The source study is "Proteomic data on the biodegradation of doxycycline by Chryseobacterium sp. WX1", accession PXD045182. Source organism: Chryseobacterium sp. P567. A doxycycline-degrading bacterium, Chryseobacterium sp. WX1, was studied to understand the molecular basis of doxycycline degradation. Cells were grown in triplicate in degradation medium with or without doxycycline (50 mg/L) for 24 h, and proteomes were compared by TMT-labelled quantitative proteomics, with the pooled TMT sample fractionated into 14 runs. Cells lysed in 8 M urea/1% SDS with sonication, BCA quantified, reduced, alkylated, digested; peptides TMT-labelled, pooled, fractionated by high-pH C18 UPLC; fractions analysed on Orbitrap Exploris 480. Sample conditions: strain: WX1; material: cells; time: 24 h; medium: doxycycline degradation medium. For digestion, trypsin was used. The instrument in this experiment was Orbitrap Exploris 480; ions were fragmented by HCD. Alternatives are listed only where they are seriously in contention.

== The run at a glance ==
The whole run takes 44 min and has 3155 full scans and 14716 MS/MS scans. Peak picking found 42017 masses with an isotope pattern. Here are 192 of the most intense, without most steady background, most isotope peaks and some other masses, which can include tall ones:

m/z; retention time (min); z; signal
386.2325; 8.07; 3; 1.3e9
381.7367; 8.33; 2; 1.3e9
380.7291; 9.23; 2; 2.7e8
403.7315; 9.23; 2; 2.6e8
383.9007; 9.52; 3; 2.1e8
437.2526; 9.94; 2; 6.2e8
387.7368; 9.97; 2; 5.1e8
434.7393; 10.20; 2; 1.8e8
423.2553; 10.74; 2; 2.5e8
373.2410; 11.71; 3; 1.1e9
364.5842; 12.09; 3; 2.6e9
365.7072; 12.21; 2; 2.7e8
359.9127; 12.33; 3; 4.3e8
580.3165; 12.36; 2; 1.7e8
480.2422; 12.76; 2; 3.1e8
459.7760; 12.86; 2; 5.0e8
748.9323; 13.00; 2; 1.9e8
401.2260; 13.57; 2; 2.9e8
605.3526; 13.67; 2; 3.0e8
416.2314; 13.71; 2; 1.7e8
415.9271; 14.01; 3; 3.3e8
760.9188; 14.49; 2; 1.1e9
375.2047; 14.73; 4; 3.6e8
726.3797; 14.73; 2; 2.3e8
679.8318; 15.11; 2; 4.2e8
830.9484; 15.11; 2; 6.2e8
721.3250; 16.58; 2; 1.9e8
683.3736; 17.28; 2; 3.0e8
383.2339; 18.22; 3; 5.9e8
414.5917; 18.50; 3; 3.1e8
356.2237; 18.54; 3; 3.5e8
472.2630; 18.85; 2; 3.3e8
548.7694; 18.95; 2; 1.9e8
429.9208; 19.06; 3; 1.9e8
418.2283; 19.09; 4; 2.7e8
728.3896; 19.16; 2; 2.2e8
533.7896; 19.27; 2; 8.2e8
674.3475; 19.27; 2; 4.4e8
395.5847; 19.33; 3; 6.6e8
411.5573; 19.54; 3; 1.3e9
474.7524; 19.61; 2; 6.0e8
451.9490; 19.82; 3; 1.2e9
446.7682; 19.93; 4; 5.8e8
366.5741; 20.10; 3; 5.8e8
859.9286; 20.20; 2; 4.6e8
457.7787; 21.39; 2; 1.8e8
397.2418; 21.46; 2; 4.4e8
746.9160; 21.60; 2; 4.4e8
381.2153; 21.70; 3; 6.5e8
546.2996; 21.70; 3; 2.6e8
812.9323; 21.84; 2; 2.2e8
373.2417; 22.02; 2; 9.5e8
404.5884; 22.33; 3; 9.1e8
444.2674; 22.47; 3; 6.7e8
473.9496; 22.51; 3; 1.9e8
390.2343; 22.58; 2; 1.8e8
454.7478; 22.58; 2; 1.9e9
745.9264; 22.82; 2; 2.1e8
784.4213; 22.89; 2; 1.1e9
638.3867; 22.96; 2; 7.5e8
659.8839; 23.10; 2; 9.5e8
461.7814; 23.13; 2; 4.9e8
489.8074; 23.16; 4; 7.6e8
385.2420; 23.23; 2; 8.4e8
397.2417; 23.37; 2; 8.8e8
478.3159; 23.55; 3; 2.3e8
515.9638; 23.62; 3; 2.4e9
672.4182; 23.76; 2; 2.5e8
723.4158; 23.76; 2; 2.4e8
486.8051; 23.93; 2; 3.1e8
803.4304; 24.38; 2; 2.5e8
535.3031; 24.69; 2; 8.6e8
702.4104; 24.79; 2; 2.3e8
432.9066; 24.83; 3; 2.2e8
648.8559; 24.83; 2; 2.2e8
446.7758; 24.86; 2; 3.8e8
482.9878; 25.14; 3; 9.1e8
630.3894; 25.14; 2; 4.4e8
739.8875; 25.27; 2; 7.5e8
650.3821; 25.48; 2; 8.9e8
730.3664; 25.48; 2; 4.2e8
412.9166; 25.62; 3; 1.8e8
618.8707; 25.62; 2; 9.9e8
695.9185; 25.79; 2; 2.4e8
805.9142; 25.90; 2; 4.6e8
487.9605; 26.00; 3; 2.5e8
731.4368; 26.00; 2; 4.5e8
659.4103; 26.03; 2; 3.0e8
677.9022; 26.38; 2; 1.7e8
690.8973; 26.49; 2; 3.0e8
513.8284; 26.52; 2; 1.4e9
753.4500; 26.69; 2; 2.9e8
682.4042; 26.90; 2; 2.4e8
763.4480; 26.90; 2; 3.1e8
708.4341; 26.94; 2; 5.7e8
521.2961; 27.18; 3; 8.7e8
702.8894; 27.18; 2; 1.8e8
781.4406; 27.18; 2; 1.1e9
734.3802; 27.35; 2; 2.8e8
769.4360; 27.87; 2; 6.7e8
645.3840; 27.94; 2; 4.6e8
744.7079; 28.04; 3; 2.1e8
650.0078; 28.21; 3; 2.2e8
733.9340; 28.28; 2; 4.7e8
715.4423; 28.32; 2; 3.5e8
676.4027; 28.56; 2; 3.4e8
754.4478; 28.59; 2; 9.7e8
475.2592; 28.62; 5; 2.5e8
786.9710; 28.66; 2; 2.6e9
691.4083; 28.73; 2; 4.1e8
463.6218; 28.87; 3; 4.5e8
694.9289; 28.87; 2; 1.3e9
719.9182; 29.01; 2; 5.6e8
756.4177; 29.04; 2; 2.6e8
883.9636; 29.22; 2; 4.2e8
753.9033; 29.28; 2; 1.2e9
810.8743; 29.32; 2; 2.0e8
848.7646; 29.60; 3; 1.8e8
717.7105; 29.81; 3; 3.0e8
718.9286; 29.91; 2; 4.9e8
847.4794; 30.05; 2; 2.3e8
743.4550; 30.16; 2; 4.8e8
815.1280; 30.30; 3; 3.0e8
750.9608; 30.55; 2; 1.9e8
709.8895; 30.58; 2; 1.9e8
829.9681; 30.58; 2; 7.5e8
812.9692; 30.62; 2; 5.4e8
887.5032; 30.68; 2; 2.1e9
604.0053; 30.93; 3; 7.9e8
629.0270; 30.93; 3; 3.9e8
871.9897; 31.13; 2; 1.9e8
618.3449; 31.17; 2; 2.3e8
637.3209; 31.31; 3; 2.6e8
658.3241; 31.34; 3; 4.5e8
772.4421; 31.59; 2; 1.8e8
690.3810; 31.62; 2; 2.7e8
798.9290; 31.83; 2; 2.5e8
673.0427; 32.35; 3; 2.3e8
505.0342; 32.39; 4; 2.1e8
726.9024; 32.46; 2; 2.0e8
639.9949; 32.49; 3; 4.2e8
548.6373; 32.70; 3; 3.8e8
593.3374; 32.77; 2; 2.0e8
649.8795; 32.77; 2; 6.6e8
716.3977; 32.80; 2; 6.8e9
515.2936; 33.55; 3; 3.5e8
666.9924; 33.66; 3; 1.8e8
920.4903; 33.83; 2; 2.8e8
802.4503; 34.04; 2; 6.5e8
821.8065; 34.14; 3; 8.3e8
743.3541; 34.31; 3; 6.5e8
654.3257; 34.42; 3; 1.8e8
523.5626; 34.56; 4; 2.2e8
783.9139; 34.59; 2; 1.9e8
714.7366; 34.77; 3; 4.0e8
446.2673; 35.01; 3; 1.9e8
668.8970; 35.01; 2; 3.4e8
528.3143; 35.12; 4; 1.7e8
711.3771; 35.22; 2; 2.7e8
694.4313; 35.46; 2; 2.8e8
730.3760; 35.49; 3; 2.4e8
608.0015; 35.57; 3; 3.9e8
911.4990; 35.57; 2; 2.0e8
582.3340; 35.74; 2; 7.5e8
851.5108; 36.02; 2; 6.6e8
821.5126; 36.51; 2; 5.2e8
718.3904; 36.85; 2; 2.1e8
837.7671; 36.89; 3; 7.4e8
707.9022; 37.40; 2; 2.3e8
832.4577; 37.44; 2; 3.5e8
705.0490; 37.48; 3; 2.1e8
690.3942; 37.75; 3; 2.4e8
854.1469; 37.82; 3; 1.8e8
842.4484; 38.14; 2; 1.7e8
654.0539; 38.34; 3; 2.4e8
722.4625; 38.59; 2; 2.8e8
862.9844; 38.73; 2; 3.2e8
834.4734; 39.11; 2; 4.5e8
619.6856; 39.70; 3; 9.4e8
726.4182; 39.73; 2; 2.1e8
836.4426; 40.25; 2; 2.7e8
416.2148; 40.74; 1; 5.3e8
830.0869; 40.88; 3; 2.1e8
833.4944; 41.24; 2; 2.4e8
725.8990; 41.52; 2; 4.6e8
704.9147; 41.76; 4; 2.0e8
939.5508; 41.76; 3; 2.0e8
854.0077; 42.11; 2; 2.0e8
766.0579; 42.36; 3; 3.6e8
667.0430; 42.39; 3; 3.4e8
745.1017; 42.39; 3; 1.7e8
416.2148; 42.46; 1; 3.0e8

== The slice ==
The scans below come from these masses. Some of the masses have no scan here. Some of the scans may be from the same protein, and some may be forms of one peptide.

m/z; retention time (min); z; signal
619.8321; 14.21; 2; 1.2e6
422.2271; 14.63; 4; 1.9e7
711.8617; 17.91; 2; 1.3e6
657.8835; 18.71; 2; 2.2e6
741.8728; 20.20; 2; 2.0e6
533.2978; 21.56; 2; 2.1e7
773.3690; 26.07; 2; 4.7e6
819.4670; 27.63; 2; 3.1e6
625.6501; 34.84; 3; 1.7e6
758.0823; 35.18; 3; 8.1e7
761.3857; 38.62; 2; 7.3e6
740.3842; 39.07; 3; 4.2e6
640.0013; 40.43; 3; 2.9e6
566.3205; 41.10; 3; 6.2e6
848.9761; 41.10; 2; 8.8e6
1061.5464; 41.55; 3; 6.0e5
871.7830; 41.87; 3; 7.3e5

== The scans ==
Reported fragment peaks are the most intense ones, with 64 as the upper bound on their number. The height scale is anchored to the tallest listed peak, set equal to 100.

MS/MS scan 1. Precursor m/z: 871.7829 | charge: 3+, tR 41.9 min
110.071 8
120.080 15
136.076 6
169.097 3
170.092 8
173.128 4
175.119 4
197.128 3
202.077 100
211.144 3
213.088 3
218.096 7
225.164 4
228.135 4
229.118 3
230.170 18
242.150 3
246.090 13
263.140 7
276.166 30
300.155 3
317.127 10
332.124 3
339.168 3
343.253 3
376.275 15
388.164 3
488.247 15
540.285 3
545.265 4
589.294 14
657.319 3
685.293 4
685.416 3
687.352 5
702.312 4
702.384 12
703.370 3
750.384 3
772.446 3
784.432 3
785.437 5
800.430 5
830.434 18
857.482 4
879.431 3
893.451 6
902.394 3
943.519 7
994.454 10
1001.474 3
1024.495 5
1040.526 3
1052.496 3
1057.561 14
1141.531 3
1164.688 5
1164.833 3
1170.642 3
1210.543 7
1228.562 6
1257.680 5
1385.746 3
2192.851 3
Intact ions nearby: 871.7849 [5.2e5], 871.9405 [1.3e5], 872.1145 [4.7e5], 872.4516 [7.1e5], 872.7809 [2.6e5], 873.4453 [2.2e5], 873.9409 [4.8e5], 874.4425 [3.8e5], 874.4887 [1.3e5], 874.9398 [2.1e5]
Sequences that fit:
1. NMAATNVAEVLNQSLNIQITPDTR, 99%
Protein: TonB-dependent receptor (EU348_08880, A0A411DLW0, Chryseobacterium indologenes)
Fragment ions:
y2 276.166
y7 830.434
y4 488.247
y5 589.294
y9 1057.561
b2 246.090
y6 702.384
b3 317.127
a2 218.096
y8 943.519
y11 1257.680
b7-NH3 685.293
b7 702.312
y1 175.119
y10 1170.642
y9-NH3 1040.526
b4 388.164
b10 1001.474
b9 902.394
y12 1385.746
int VAE 300.155
y13 2+ 750.384

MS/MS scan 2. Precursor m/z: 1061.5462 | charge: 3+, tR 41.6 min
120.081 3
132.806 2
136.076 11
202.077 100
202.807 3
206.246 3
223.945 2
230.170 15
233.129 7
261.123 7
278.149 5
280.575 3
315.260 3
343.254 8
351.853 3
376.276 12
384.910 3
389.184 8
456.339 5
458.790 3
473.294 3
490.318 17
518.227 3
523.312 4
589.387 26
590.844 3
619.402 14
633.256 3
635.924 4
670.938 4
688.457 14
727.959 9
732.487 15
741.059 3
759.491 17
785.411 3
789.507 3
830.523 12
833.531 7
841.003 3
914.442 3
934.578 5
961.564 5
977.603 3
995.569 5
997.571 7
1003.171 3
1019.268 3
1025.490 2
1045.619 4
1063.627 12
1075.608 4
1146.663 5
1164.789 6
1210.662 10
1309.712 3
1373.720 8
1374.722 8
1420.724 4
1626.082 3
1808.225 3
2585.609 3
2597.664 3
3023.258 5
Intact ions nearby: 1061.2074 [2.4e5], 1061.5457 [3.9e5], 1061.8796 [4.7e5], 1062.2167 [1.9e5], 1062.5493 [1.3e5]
Sequences that fit:
1. (tmt)-ILYITTEM(ox)YPYQEDTNMAAVVNK(tmt) with an M+1 precursor, 99%
Protein: starch synthase (EG352_19730, A0A1Z3W8G6, Chryseobacterium indologenes)
Fragment ions:
y3 589.387
y2 490.318
y5 759.491
cleaved tag 230.170
b4 732.487
b3 619.402
y4 688.457
y1 376.276
b7 1063.627
y6 830.523
imm Y 136.076
b8 1210.662
b1 343.254
int PYQ 389.184
b9 iso1 1374.722
b9 1373.720
int YP 261.123
b5 833.531
int YP-CO 233.129
b6 934.578
b8-CH4SO 1146.663
b2 456.339
y7 961.564
y8 1075.608
b7-H2O 1045.619
y11 1420.724
int PYQE 518.227
a1 315.260
y2-NH3 473.294
int PYQED 633.256

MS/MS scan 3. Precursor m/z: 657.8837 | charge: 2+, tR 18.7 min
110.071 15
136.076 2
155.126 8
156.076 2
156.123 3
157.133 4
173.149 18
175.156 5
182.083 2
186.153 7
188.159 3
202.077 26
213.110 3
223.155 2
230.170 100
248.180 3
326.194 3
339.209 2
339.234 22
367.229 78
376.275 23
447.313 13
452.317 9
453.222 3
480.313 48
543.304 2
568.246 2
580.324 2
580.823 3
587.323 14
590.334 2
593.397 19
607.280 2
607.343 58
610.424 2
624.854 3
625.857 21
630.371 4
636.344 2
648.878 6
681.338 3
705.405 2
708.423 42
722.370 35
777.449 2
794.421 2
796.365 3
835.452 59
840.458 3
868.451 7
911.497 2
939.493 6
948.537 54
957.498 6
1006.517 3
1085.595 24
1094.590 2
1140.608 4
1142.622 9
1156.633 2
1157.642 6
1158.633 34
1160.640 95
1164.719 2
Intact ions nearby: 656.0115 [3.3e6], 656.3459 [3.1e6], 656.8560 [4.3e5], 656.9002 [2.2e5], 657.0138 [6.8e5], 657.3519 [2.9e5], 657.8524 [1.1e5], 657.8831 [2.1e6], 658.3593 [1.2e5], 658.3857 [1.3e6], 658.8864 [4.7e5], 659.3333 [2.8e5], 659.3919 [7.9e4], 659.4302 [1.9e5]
Sequences that fit:
1. (tmt)-HIIDC(cam)AK(tmt), 99%
Protein: Probable transaldolase (fsa, A0A411DQB0, Chryseobacterium indologenes)
Fragment ions:
cleaved tag 230.170
b1 367.229
y5 835.452
y3 607.343
y6 948.537
b2 480.313
b4 708.423
y4 722.370
y1 376.275
a1 339.234
b3 593.397
imm H 110.071
y2 447.313
a2 452.317
b5 868.451
b6 939.493
prec-H2O 2+ 648.878
a5 840.458
a6 911.497

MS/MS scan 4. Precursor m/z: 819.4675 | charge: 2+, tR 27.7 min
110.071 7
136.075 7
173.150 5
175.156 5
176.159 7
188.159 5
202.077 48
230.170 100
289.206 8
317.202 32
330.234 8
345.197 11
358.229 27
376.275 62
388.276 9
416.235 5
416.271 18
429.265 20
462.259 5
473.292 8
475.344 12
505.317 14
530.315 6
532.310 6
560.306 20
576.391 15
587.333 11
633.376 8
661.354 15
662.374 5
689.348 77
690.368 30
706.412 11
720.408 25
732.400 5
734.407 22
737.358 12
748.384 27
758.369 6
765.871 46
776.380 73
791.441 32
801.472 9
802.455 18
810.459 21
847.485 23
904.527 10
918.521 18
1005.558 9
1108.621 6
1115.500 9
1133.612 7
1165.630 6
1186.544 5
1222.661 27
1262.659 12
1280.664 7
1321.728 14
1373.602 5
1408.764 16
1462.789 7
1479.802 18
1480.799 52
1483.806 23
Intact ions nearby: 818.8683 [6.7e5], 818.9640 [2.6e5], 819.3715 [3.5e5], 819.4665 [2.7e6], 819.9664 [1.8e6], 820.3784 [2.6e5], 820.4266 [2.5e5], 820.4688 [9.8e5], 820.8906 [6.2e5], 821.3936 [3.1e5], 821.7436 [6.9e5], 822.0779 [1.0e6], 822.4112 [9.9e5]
Sequences that fit:
1. (tmt)-SVGGGFIASQEK(tmt), 99%
Protein: L-serine dehydratase (EU348_16180, A0A411DQN2, Chryseobacterium indologenes)
Fragment ions:
cleaved tag 230.170
y1 376.275
b1 317.202
y5 791.441
y10 1222.661
y4 720.408
b7 847.485
b6 734.407
prec-H2O 2+ 810.459
b2 416.271
b8 918.521
y11 1321.728
y2 505.317
b11 1262.659
a6 706.412
b5 587.333
y6 904.527
a2 388.276
b9 1005.558
y3 633.376
b3 473.292
a1 289.206
b10 1133.612
y9 1165.630
y8 1108.621
b4 530.315

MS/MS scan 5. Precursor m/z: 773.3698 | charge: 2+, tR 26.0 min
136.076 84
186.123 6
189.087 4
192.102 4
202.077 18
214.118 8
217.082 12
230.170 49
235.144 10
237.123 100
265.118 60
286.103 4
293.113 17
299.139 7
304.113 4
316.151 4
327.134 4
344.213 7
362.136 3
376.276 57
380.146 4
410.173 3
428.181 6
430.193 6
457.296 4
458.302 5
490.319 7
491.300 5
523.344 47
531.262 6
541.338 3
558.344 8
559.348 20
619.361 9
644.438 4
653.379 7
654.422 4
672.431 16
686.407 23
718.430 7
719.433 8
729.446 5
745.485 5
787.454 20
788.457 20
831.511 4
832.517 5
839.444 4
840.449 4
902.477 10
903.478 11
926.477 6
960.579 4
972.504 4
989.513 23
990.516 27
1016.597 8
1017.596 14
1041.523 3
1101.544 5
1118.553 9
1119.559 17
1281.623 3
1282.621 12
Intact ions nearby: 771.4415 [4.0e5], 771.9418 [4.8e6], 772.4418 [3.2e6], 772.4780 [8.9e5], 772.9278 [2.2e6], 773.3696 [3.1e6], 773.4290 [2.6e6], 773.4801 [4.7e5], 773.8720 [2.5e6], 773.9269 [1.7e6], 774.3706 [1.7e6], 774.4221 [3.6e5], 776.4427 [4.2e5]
Sequences that fit:
1. TYYESDTYFK(tmt), 99%
Protein: starch synthase (EG352_19730, A0A1Z3W8G6, Chryseobacterium indologenes)
Fragment ions:
a2 237.123
imm Y 136.076
b2 265.118
y1 376.276
cleaved tag 230.170
y2 523.344
y6 iso1 990.516
y6 989.513
y3 686.407
y4 787.454
int YE 293.113
int ES 217.082
y5 902.477
y7 1118.553
int YY-CO 299.139
b3 428.181
int SDT 304.113
int ES-CO 189.087
int SDT-H2O 286.103
int YY 327.134
int YES 380.146
int YES-H2O 362.136
b3-H2O 410.173
y8 1281.623

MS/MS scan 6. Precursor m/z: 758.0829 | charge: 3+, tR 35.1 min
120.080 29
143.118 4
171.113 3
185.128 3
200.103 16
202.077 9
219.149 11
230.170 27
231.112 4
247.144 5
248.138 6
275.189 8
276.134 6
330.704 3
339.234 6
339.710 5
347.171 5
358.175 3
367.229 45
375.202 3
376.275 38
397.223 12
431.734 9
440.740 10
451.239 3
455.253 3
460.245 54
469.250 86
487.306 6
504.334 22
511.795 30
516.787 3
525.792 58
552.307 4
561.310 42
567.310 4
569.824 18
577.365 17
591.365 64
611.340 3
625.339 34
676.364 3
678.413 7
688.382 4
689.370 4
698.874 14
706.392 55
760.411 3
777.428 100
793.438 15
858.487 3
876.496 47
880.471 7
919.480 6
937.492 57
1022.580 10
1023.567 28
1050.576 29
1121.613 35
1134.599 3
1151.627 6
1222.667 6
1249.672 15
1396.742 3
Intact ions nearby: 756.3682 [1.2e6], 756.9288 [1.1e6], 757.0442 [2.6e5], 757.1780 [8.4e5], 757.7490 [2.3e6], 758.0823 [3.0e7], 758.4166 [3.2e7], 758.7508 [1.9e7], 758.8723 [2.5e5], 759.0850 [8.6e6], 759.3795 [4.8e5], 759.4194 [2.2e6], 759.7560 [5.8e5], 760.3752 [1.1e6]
Sequences that fit:
1. (tmt)-HPLTDSGLAQFVADSQK(tmt), 99%
Protein: Probable transaldolase (fsa, A0A411DQB0, Chryseobacterium indologenes)
Fragment ions:
y5 777.428
b7 2+ 469.250
y3 591.365
b8 2+ 525.792
b7 937.492
y4 706.392
b7-H2O 2+ 460.245
y6 876.496
b1 367.229
b9 2+ 561.310
y1 376.275
b9 1121.613
b10 2+ 625.339
b8 1050.576
imm F 120.080
y7 1023.567
cleaved tag 230.170
y2 504.334
b3 577.365
int AQ 200.103
b5 793.438
b10 1249.672
b11 2+ 698.874
b5 2+ 397.223
int FV-CO 219.149
b6 2+ 440.740
a8 1022.580
b6-H2O 2+ 431.734
b6 880.471
b4 678.413
y8 1151.627
b7-H2O 919.480
int QF 276.134
a1 339.234
y9 1222.667
int QF-CO 248.138
y2-NH3 487.306
int FV 247.144
int AQF 347.171
b4 2+ 339.710
int GL-CO 143.118
y4-H2O 688.382
b9-H2O 2+ 552.307
y8-H2O 2+ 567.310
y4-NH3 689.370
y8-NH3 1134.599
b8-H2O 2+ 516.787
b4-H2O 2+ 330.704
b11 1396.742
y6-H2O 858.487
int GL 171.113
int LA 185.128
int QFV 375.202

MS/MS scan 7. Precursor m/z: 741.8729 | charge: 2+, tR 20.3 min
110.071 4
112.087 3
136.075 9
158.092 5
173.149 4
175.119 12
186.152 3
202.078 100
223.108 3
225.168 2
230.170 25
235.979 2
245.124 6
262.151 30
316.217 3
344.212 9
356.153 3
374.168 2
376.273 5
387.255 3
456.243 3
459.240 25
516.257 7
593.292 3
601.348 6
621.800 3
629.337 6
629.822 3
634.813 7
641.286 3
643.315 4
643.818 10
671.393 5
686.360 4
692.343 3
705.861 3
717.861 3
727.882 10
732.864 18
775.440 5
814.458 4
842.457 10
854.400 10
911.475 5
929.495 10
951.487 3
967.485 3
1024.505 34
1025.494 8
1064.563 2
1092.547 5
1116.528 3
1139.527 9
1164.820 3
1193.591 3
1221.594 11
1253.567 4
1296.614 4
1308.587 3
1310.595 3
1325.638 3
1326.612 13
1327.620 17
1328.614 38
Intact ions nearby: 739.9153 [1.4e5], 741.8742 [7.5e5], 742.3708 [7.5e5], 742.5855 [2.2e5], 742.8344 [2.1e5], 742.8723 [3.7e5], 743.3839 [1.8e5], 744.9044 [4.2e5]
Sequences that fit:
1. (tmt)-NDGLGGVSYESR, 99%
Protein: TonB-dependent receptor (EU348_08880, A0A411DLW0, Chryseobacterium indologenes)
Fragment ions:
y10 1024.505
y2 262.151
b2 459.240
cleaved tag 230.170
prec-H2O 2+ 732.864
y1 175.119
b10 1221.594
y8 854.400
b7 842.457
b8 929.495
imm Y 136.075
b1 344.212
y11 1139.527
b3 516.257
b4 629.337
a4 601.348
y2-NH3 245.124
y1-NH3 158.092
b8-H2O 911.475
b9 1092.547
b5 686.360
a7 814.458
a10 1193.591
y5 641.286
y9 967.485
a1 316.217
imm R-NH3 112.087
y3-NH3 374.168
a9 1064.563

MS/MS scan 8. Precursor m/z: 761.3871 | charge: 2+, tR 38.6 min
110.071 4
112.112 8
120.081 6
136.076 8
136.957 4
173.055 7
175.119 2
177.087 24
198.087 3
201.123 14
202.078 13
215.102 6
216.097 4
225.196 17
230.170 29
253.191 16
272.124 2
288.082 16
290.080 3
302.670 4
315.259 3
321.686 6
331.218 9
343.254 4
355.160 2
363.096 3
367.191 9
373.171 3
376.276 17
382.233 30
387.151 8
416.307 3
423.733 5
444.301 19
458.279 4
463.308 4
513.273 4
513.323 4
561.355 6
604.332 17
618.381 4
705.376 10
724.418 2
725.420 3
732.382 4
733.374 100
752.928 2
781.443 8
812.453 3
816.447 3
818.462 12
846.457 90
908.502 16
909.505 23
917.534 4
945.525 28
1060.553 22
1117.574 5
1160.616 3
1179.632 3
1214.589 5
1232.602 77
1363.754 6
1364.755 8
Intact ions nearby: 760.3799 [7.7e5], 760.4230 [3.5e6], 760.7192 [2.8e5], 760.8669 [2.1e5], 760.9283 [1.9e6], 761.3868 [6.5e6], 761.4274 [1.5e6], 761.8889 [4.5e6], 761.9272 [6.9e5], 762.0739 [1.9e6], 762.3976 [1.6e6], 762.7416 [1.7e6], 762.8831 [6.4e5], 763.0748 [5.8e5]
Sequences that fit:
1. (tmt)-TIC(cam)ELVDGDISA, 99%
Protein: Probable transaldolase (fsa, A0A411DQB0, Chryseobacterium indologenes)
Fragment ions:
b4 733.374
b5 846.457
b9 1232.602
cleaved tag 230.170
b6 945.525
y2 177.087
b7 1060.553
b2 444.301
b3 604.332
int DGD 288.082
int IS 201.123
a5 818.462
a4 705.376
b1 331.218
int VDGD 387.151
int DG 173.055
int VD 215.102
b8 1117.574
b9-H2O 1214.589
a6 917.534
int GDIS 373.171
a2 416.307
int C(cam)E 290.080
int VDG 272.124

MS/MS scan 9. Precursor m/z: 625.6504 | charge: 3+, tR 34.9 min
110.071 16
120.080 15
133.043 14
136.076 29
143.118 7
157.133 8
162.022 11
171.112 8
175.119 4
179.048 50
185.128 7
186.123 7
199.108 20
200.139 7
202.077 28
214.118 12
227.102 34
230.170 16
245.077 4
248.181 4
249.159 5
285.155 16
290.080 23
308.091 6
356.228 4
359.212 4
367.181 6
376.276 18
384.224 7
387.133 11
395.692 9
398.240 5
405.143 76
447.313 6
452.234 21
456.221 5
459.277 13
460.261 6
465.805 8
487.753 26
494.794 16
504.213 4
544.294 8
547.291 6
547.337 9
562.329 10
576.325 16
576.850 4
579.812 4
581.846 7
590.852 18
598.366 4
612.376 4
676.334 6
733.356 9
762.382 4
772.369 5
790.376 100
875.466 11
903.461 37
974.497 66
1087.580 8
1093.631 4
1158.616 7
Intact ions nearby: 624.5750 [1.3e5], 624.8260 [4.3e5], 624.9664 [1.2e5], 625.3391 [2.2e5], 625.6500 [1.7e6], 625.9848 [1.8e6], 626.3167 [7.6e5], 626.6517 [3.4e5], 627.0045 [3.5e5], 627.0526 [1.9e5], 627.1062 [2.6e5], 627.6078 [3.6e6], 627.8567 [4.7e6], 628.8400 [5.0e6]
Sequences that fit:
1. (tmt)-ETSEGGLAIAVNVPEC(cam), 99%
Protein: L-serine dehydratase (EU348_16180, A0A411DQN2, Chryseobacterium indologenes)
Fragment ions:
b6 790.376
y3 405.143
b8 974.497
y1 179.048
b7 903.461
int PE 227.102
y2-H2O 290.080
int PE-CO 199.108
cleaved tag 230.170
int AVN 285.155
imm C(cam) 133.043
int VN 214.118
y3-H2O 387.133
a7 875.466
b5 733.356
b9 1087.580
int GL 171.112
int LA-CO 157.133
int LA 185.128
int GL-CO 143.118
int AVNV 384.224
b10 1158.616
int VN-CO 186.123
b4 676.334
y2 308.091
b3 547.291
b2 460.261
int IAVN 398.240
b6-H2O 772.369
a6 762.382
b1 359.212
y4 504.213

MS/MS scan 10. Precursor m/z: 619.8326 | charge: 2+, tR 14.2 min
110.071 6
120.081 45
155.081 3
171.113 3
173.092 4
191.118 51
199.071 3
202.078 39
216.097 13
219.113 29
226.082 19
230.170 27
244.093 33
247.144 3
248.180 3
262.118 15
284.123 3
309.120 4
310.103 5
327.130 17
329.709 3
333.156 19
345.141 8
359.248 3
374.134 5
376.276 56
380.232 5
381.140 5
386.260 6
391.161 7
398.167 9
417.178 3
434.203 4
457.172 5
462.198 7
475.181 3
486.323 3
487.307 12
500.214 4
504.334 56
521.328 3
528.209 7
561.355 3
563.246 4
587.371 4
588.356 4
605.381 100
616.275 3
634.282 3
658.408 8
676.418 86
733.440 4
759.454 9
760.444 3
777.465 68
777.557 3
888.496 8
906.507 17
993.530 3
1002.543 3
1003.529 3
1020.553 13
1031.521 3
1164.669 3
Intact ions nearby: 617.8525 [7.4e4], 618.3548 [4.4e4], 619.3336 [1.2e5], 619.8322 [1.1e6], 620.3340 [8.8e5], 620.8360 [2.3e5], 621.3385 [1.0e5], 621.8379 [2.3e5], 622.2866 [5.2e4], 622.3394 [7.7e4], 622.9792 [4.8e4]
Sequences that fit:
1. AFNETATQK(tmt), 99%
Protein: a variant or close relative of starch synthase (EG352_19730, A0A1Z3W8G6, Chryseobacterium indologenes)
Fragment ions:
y3 605.381
y4 676.418
y5 777.465
y2 504.334
y1 376.276
a2 191.118
imm F 120.081
int NE 244.093
b2 219.113
cleaved tag 230.170
b3 333.156
int NE-H2O 226.082
y6 906.507
int NET-H2O 327.130
int FN 262.118
y7 1020.553
int NE-CO 216.097
y2-NH3 487.307
y5-H2O 759.454
y4-H2O 658.408
y6-H2O 888.496
int NET 345.141
int FNE 391.161
b4 462.198
y5-H2O 2+ 380.232
a4 434.203
y3-NH3 588.356
y3-H2O 587.371
int TA 173.092
b5 563.246
y2-H2O 486.323
y4-H2O 2+ 329.709
y5-NH3 760.444
y7-H2O 1002.543
int TA-H2O 155.081
y7-NH3 1003.529
y1-NH3 359.248
b6-H2O 616.275
b6 634.282

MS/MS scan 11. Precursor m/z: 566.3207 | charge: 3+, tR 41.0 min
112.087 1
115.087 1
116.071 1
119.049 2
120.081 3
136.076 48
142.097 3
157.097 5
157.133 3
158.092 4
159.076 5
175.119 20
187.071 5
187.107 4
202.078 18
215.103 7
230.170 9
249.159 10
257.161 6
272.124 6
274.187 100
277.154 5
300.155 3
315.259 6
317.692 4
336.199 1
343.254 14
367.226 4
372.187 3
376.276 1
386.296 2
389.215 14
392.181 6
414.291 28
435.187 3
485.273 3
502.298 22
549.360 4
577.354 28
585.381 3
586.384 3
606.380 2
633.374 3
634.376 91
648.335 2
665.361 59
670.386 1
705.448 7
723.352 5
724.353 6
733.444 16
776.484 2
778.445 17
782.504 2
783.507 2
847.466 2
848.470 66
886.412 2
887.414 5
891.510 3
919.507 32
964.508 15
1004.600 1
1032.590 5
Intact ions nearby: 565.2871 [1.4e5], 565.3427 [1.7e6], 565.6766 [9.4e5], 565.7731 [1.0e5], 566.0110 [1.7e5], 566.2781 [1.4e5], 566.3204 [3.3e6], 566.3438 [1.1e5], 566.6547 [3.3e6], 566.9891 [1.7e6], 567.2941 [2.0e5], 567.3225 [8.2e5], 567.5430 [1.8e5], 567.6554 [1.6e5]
Sequences that fit:
1. (tmt)-IAYGVDALYLDVR, 99%
Protein: TonB-dependent receptor (EU348_08880, A0A411DLW0, Chryseobacterium indologenes)
Fragment ions:
y2 274.187
b4 634.376
b6 848.470
y5 665.361
imm Y 136.076
b7 919.507
b3 577.354
b2 414.291
y4 502.298
y1 175.119
y6 778.445
b5 733.444
y8 964.508
y3 389.215
b1 343.254
int LY-CO 249.159
cleaved tag 230.170
int VD 215.103
a5 705.448
y2-NH3 257.161
int GVD 272.124
int YLD 392.181
a1 315.259
int LY 277.154
int GV 157.097
b8 1032.590
int DA-CO 159.076
int DA 187.071
a3 549.360
y1-NH3 158.092
int VD-CO 187.107
y3-NH3 372.187
int DAL 300.155
a7 891.510
int YGVD 435.187
y4-NH3 485.273
y5-NH3 648.335
a4 606.380
a2 386.296
a8 1004.600
imm R-NH3 112.087

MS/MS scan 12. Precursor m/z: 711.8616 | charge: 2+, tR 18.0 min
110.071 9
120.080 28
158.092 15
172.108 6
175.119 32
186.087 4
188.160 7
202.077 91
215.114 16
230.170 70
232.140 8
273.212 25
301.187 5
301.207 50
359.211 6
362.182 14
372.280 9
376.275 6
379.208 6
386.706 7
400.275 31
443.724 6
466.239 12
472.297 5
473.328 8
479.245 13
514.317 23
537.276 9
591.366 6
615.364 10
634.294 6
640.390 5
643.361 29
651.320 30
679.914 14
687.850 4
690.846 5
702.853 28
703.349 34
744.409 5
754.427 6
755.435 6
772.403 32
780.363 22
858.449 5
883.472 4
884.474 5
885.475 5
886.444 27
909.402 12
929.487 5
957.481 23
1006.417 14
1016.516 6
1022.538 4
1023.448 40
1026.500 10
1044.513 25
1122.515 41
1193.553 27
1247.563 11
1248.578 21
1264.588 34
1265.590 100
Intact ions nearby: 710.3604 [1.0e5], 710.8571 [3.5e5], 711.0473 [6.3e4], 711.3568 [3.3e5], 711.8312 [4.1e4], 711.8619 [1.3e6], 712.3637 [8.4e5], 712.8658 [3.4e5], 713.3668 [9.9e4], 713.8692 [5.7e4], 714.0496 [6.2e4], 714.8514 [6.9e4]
Sequences that fit:
1. (tmt)-AVNEENASFGR, 99%
Protein: L-serine dehydratase (EU348_16180, A0A411DQN2, Chryseobacterium indologenes)
Fragment ions:
cleaved tag 230.170
b1 301.207
y10 1122.515
y9 1023.448
prec-NH3 2+ 703.349
b5 772.403
y1 175.119
b2 400.275
y6 651.320
b4 643.361
prec-H2O 2+ 702.853
imm F 120.080
b6 886.444
a1 273.212
b8 1044.513
b7 957.481
b3 514.317
y7 780.363
y2-NH3 215.114
y1-NH3 158.092
y9-NH3 1006.417
y3-NH3 362.182
y4 466.239
y8 909.402
a4 615.364
b8-H2O 1026.500
y5 537.276
a2 372.280
y2 232.140
y3 379.208
y6-NH3 634.294
a8 1016.516
a6 858.449
a5 744.409
a7 929.487
int NA 186.087

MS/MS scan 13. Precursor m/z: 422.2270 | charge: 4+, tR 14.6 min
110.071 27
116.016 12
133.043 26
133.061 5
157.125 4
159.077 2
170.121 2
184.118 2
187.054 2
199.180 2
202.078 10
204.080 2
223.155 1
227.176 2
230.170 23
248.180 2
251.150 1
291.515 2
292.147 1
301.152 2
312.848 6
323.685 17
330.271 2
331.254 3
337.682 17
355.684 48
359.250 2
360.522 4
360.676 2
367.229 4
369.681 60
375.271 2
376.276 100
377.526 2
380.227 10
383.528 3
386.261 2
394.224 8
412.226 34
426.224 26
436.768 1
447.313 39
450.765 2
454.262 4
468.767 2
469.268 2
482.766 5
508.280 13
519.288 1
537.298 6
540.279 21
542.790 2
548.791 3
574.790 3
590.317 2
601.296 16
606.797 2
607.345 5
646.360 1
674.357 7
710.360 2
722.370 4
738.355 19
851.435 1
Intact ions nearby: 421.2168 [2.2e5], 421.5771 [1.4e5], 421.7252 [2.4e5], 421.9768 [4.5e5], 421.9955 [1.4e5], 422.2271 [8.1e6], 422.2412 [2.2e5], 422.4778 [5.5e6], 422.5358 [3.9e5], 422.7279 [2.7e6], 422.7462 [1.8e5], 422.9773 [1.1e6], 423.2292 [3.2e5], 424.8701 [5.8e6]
Against scan 3, the neutral mass is about 371.13 Da heavier. The peaks in common include that scan's b1, y1, y2, y3 and y4. Moved by the same mass: scan 3's b2 to 851.435 (b5 here).
Sequences that fit:
1. (tmt)-HSM(ox)HIIDC(cam)AK(tmt), 99%
Protein: Probable transaldolase (fsa, A0A411DQB0, Chryseobacterium indologenes)
Fragment ions:
y1 376.276
b4 2+ 369.681
y2 447.313
imm H 110.071
b5 2+ 426.224
imm C(cam) 133.043
cleaved tag 230.170
b7 2+ 540.279
b4 738.355
b3 601.296
b4-CH4SO 674.357
b3-CH4SO 537.298
b6 2+ 482.766
y3 607.345
b7 3+ 360.522
b2 454.262
y4 722.370
b1 367.229
b1 2+ 184.118
y3-NH3 590.317
b4-H2O 2+ 360.676
y1-NH3 359.250
b3 2+ 301.152
a4 710.360
int II-CO 199.180
int II 227.176
b3-H2O 2+ 292.147
int HI-CO 223.155
b5 851.435
int HI 251.150

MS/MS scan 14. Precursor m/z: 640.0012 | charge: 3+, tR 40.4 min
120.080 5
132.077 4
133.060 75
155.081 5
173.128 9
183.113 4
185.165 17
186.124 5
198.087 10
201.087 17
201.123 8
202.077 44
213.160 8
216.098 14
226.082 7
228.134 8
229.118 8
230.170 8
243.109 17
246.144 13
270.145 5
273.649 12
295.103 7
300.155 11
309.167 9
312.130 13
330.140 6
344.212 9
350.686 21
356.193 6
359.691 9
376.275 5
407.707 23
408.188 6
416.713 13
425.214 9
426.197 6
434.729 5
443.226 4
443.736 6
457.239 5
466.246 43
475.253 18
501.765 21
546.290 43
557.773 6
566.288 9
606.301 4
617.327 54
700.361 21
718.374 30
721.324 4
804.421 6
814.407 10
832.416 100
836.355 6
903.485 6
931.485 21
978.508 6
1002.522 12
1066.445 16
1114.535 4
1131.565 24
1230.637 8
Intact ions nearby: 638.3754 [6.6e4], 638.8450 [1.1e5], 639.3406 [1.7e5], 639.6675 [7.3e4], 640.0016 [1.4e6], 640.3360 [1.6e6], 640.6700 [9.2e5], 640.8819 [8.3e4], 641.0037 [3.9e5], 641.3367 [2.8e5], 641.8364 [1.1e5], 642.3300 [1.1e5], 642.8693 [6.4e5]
Sequences that fit:
1. (tmt)-NMAATNVAEVLNQSLN, 99%
Protein: TonB-dependent receptor (EU348_08880, A0A411DLW0, Chryseobacterium indologenes)
Fragment ions:
b6 832.416
y1 133.060
b4 617.327
b3 546.290
b5 718.374
b9 1131.565
b7 931.485
b5-H2O 700.361
b2 475.253
int VL-CO 185.165
int NQ 243.109
int AE 201.087
int TN 216.098
y2 246.144
int NQS-H2O 312.130
b8 1002.522
int VAE 300.155
int TN-H2O 198.087
b6-H2O 814.407
int SL-CO 173.128
b1 344.212
b10 1230.637
int VL 213.160
y2-H2O 228.134
cleaved tag 230.170
int SL 201.123
y2-NH3 229.118
a6 804.421
a7 903.485
int NQS 330.140
int LNQ 356.193
b2-H2O 457.239
b9-NH3 1114.535
y4-H2O 443.226
int SL-H2O 183.113

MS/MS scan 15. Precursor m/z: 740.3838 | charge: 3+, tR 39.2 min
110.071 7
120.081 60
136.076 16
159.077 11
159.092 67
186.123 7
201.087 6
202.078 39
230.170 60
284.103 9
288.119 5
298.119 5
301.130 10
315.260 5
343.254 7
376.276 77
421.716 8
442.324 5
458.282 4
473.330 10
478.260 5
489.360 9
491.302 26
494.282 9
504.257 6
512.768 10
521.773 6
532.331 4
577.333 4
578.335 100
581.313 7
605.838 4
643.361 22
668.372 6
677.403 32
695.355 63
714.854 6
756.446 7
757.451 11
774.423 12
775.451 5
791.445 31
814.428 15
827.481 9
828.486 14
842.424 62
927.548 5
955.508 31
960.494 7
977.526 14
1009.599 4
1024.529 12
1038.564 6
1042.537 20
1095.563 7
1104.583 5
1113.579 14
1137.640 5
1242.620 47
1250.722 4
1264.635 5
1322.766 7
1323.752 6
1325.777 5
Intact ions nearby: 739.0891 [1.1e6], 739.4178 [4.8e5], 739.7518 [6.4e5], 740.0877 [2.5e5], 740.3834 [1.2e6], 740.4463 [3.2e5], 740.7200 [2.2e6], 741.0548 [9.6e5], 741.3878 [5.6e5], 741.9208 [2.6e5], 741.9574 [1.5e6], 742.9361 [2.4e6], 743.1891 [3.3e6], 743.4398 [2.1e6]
Sequences that fit:
1. (tmt)-TYSNFLSAEWNVSDK(tmt), 99%
Protein: TonB-dependent receptor (EU348_08880, A0A411DLW0, Chryseobacterium indologenes)
Fragment ions:
y3 578.335
y1 376.276
imm W 159.092
b4 695.355
b5 842.424
cleaved tag 230.170
imm F 120.081
b9 1242.620
y4 677.403
b6 955.508
y5 791.445
y2 491.302
b7 1042.537
imm Y 136.076
a5 814.428
b8 1113.579
y6 977.526
y5-NH3 774.423
b7-H2O 1024.529
int SA 159.077
int WN 301.130
b2 494.282
b3 581.313
y6-NH3 960.494
b8-H2O 1095.563
int AE 201.087
y9 1264.635
int SAE 288.119

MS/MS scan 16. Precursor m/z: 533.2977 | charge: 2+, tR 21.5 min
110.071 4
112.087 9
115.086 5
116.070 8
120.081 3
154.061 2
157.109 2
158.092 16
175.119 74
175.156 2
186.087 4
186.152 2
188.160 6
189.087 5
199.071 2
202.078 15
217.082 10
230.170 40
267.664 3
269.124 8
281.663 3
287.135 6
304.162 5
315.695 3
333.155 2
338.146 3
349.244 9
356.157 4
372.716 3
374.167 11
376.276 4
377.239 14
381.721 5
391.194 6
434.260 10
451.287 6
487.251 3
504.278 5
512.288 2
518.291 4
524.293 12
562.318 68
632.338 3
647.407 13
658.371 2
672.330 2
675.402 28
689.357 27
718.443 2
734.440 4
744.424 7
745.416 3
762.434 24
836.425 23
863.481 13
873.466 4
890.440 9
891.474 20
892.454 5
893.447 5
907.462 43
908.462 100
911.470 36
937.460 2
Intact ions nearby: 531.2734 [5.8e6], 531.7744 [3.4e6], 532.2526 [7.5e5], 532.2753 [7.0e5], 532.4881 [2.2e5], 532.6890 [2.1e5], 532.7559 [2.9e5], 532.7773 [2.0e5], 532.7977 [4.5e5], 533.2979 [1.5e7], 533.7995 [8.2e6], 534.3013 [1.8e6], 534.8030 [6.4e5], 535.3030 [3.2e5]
Sequences that fit:
1. (tmt)-FGQISER, 99%
Protein: starch synthase (EG352_19730, A0A1Z3W8G6, Chryseobacterium indologenes)
Fragment ions:
y1 175.119
b3 562.318
cleaved tag 230.170
b4 675.402
y6 689.357
b5 762.434
b6 891.474
y1-NH3 158.092
b1 377.239
a4 647.407
a6 863.481
prec-H2O 2+ 524.293
y3-NH3 374.167
b2 434.260
int SE 217.082
a1 349.244
imm R-NH3 112.087
b5-H2O 744.424
y3 391.194
y2-NH3 287.135
y4 504.278
int SE-CO 189.087
y2 304.162
int GQ 186.087
b6-H2O 873.466
a5 734.440
y4-NH3 487.251
imm F 120.081
y5 632.338
int SE-H2O 199.071
y6-NH3 672.330
y1-H2O 157.109
b4-NH3 658.371

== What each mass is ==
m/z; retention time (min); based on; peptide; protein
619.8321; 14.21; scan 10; AFNETATQK(tmt); a variant or close relative of starch synthase (A0A1Z3W8G6)
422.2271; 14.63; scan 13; (tmt)-HSM(ox)HIIDC(cam)AK(tmt); fsa
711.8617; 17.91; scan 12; (tmt)-AVNEENASFGR; L-serine dehydratase (A0A411DQN2)
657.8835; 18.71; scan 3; (tmt)-HIIDC(cam)AK(tmt); fsa
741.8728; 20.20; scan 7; (tmt)-NDGLGGVSYESR; TonB-dependent receptor (A0A411DLW0)
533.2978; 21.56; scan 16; (tmt)-FGQISER; starch synthase (A0A1Z3W8G6)
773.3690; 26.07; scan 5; TYYESDTYFK(tmt); starch synthase (A0A1Z3W8G6)
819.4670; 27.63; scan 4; (tmt)-SVGGGFIASQEK(tmt); L-serine dehydratase (A0A411DQN2)
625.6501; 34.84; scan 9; (tmt)-ETSEGGLAIAVNVPEC(cam); L-serine dehydratase (A0A411DQN2)
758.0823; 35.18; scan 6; (tmt)-HPLTDSGLAQFVADSQK(tmt); fsa
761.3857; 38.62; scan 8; (tmt)-TIC(cam)ELVDGDISA; fsa
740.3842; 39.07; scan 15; (tmt)-TYSNFLSAEWNVSDK(tmt); TonB-dependent receptor (A0A411DLW0)
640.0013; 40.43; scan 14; (tmt)-NMAATNVAEVLNQSLN; TonB-dependent receptor (A0A411DLW0)
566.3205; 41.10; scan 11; (tmt)-IAYGVDALYLDVR; TonB-dependent receptor (A0A411DLW0)
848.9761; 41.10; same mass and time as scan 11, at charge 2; (tmt)-IAYGVDALYLDVR; TonB-dependent receptor (A0A411DLW0)
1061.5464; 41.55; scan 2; (tmt)-ILYITTEM(ox)YPYQEDTNMAAVVNK(tmt) with an M+1 precursor; starch synthase (A0A1Z3W8G6)
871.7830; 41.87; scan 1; NMAATNVAEVLNQSLNIQITPDTR; TonB-dependent receptor (A0A411DLW0)

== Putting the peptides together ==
- Scans 1, 7, 11, 14 and 15: 5 peptides of TonB-dependent receptor (EU348_08880, A0A411DLW0, Chryseobacterium indologenes). These scans cover residues 61-84, 282-293, 405-419 and 511-523 of its 701 residues.
- Scans 2, 5, 10 and 16: 4 peptides of starch synthase (EG352_19730, A0A1Z3W8G6, Chryseobacterium indologenes) or of its close relatives.
- Scans 3, 6, 8 and 13: 4 peptides of Probable transaldolase (fsa, A0A411DQB0, Chryseobacterium indologenes). These scans cover residues 49-60, 171-180 and 199-215 of its 217 residues.
- Scans 4, 9 and 12: 3 peptides of L-serine dehydratase (EU348_16180, A0A411DQN2, Chryseobacterium indologenes). These scans cover residues 147-158, 285-295 and 457-472 of its 472 residues.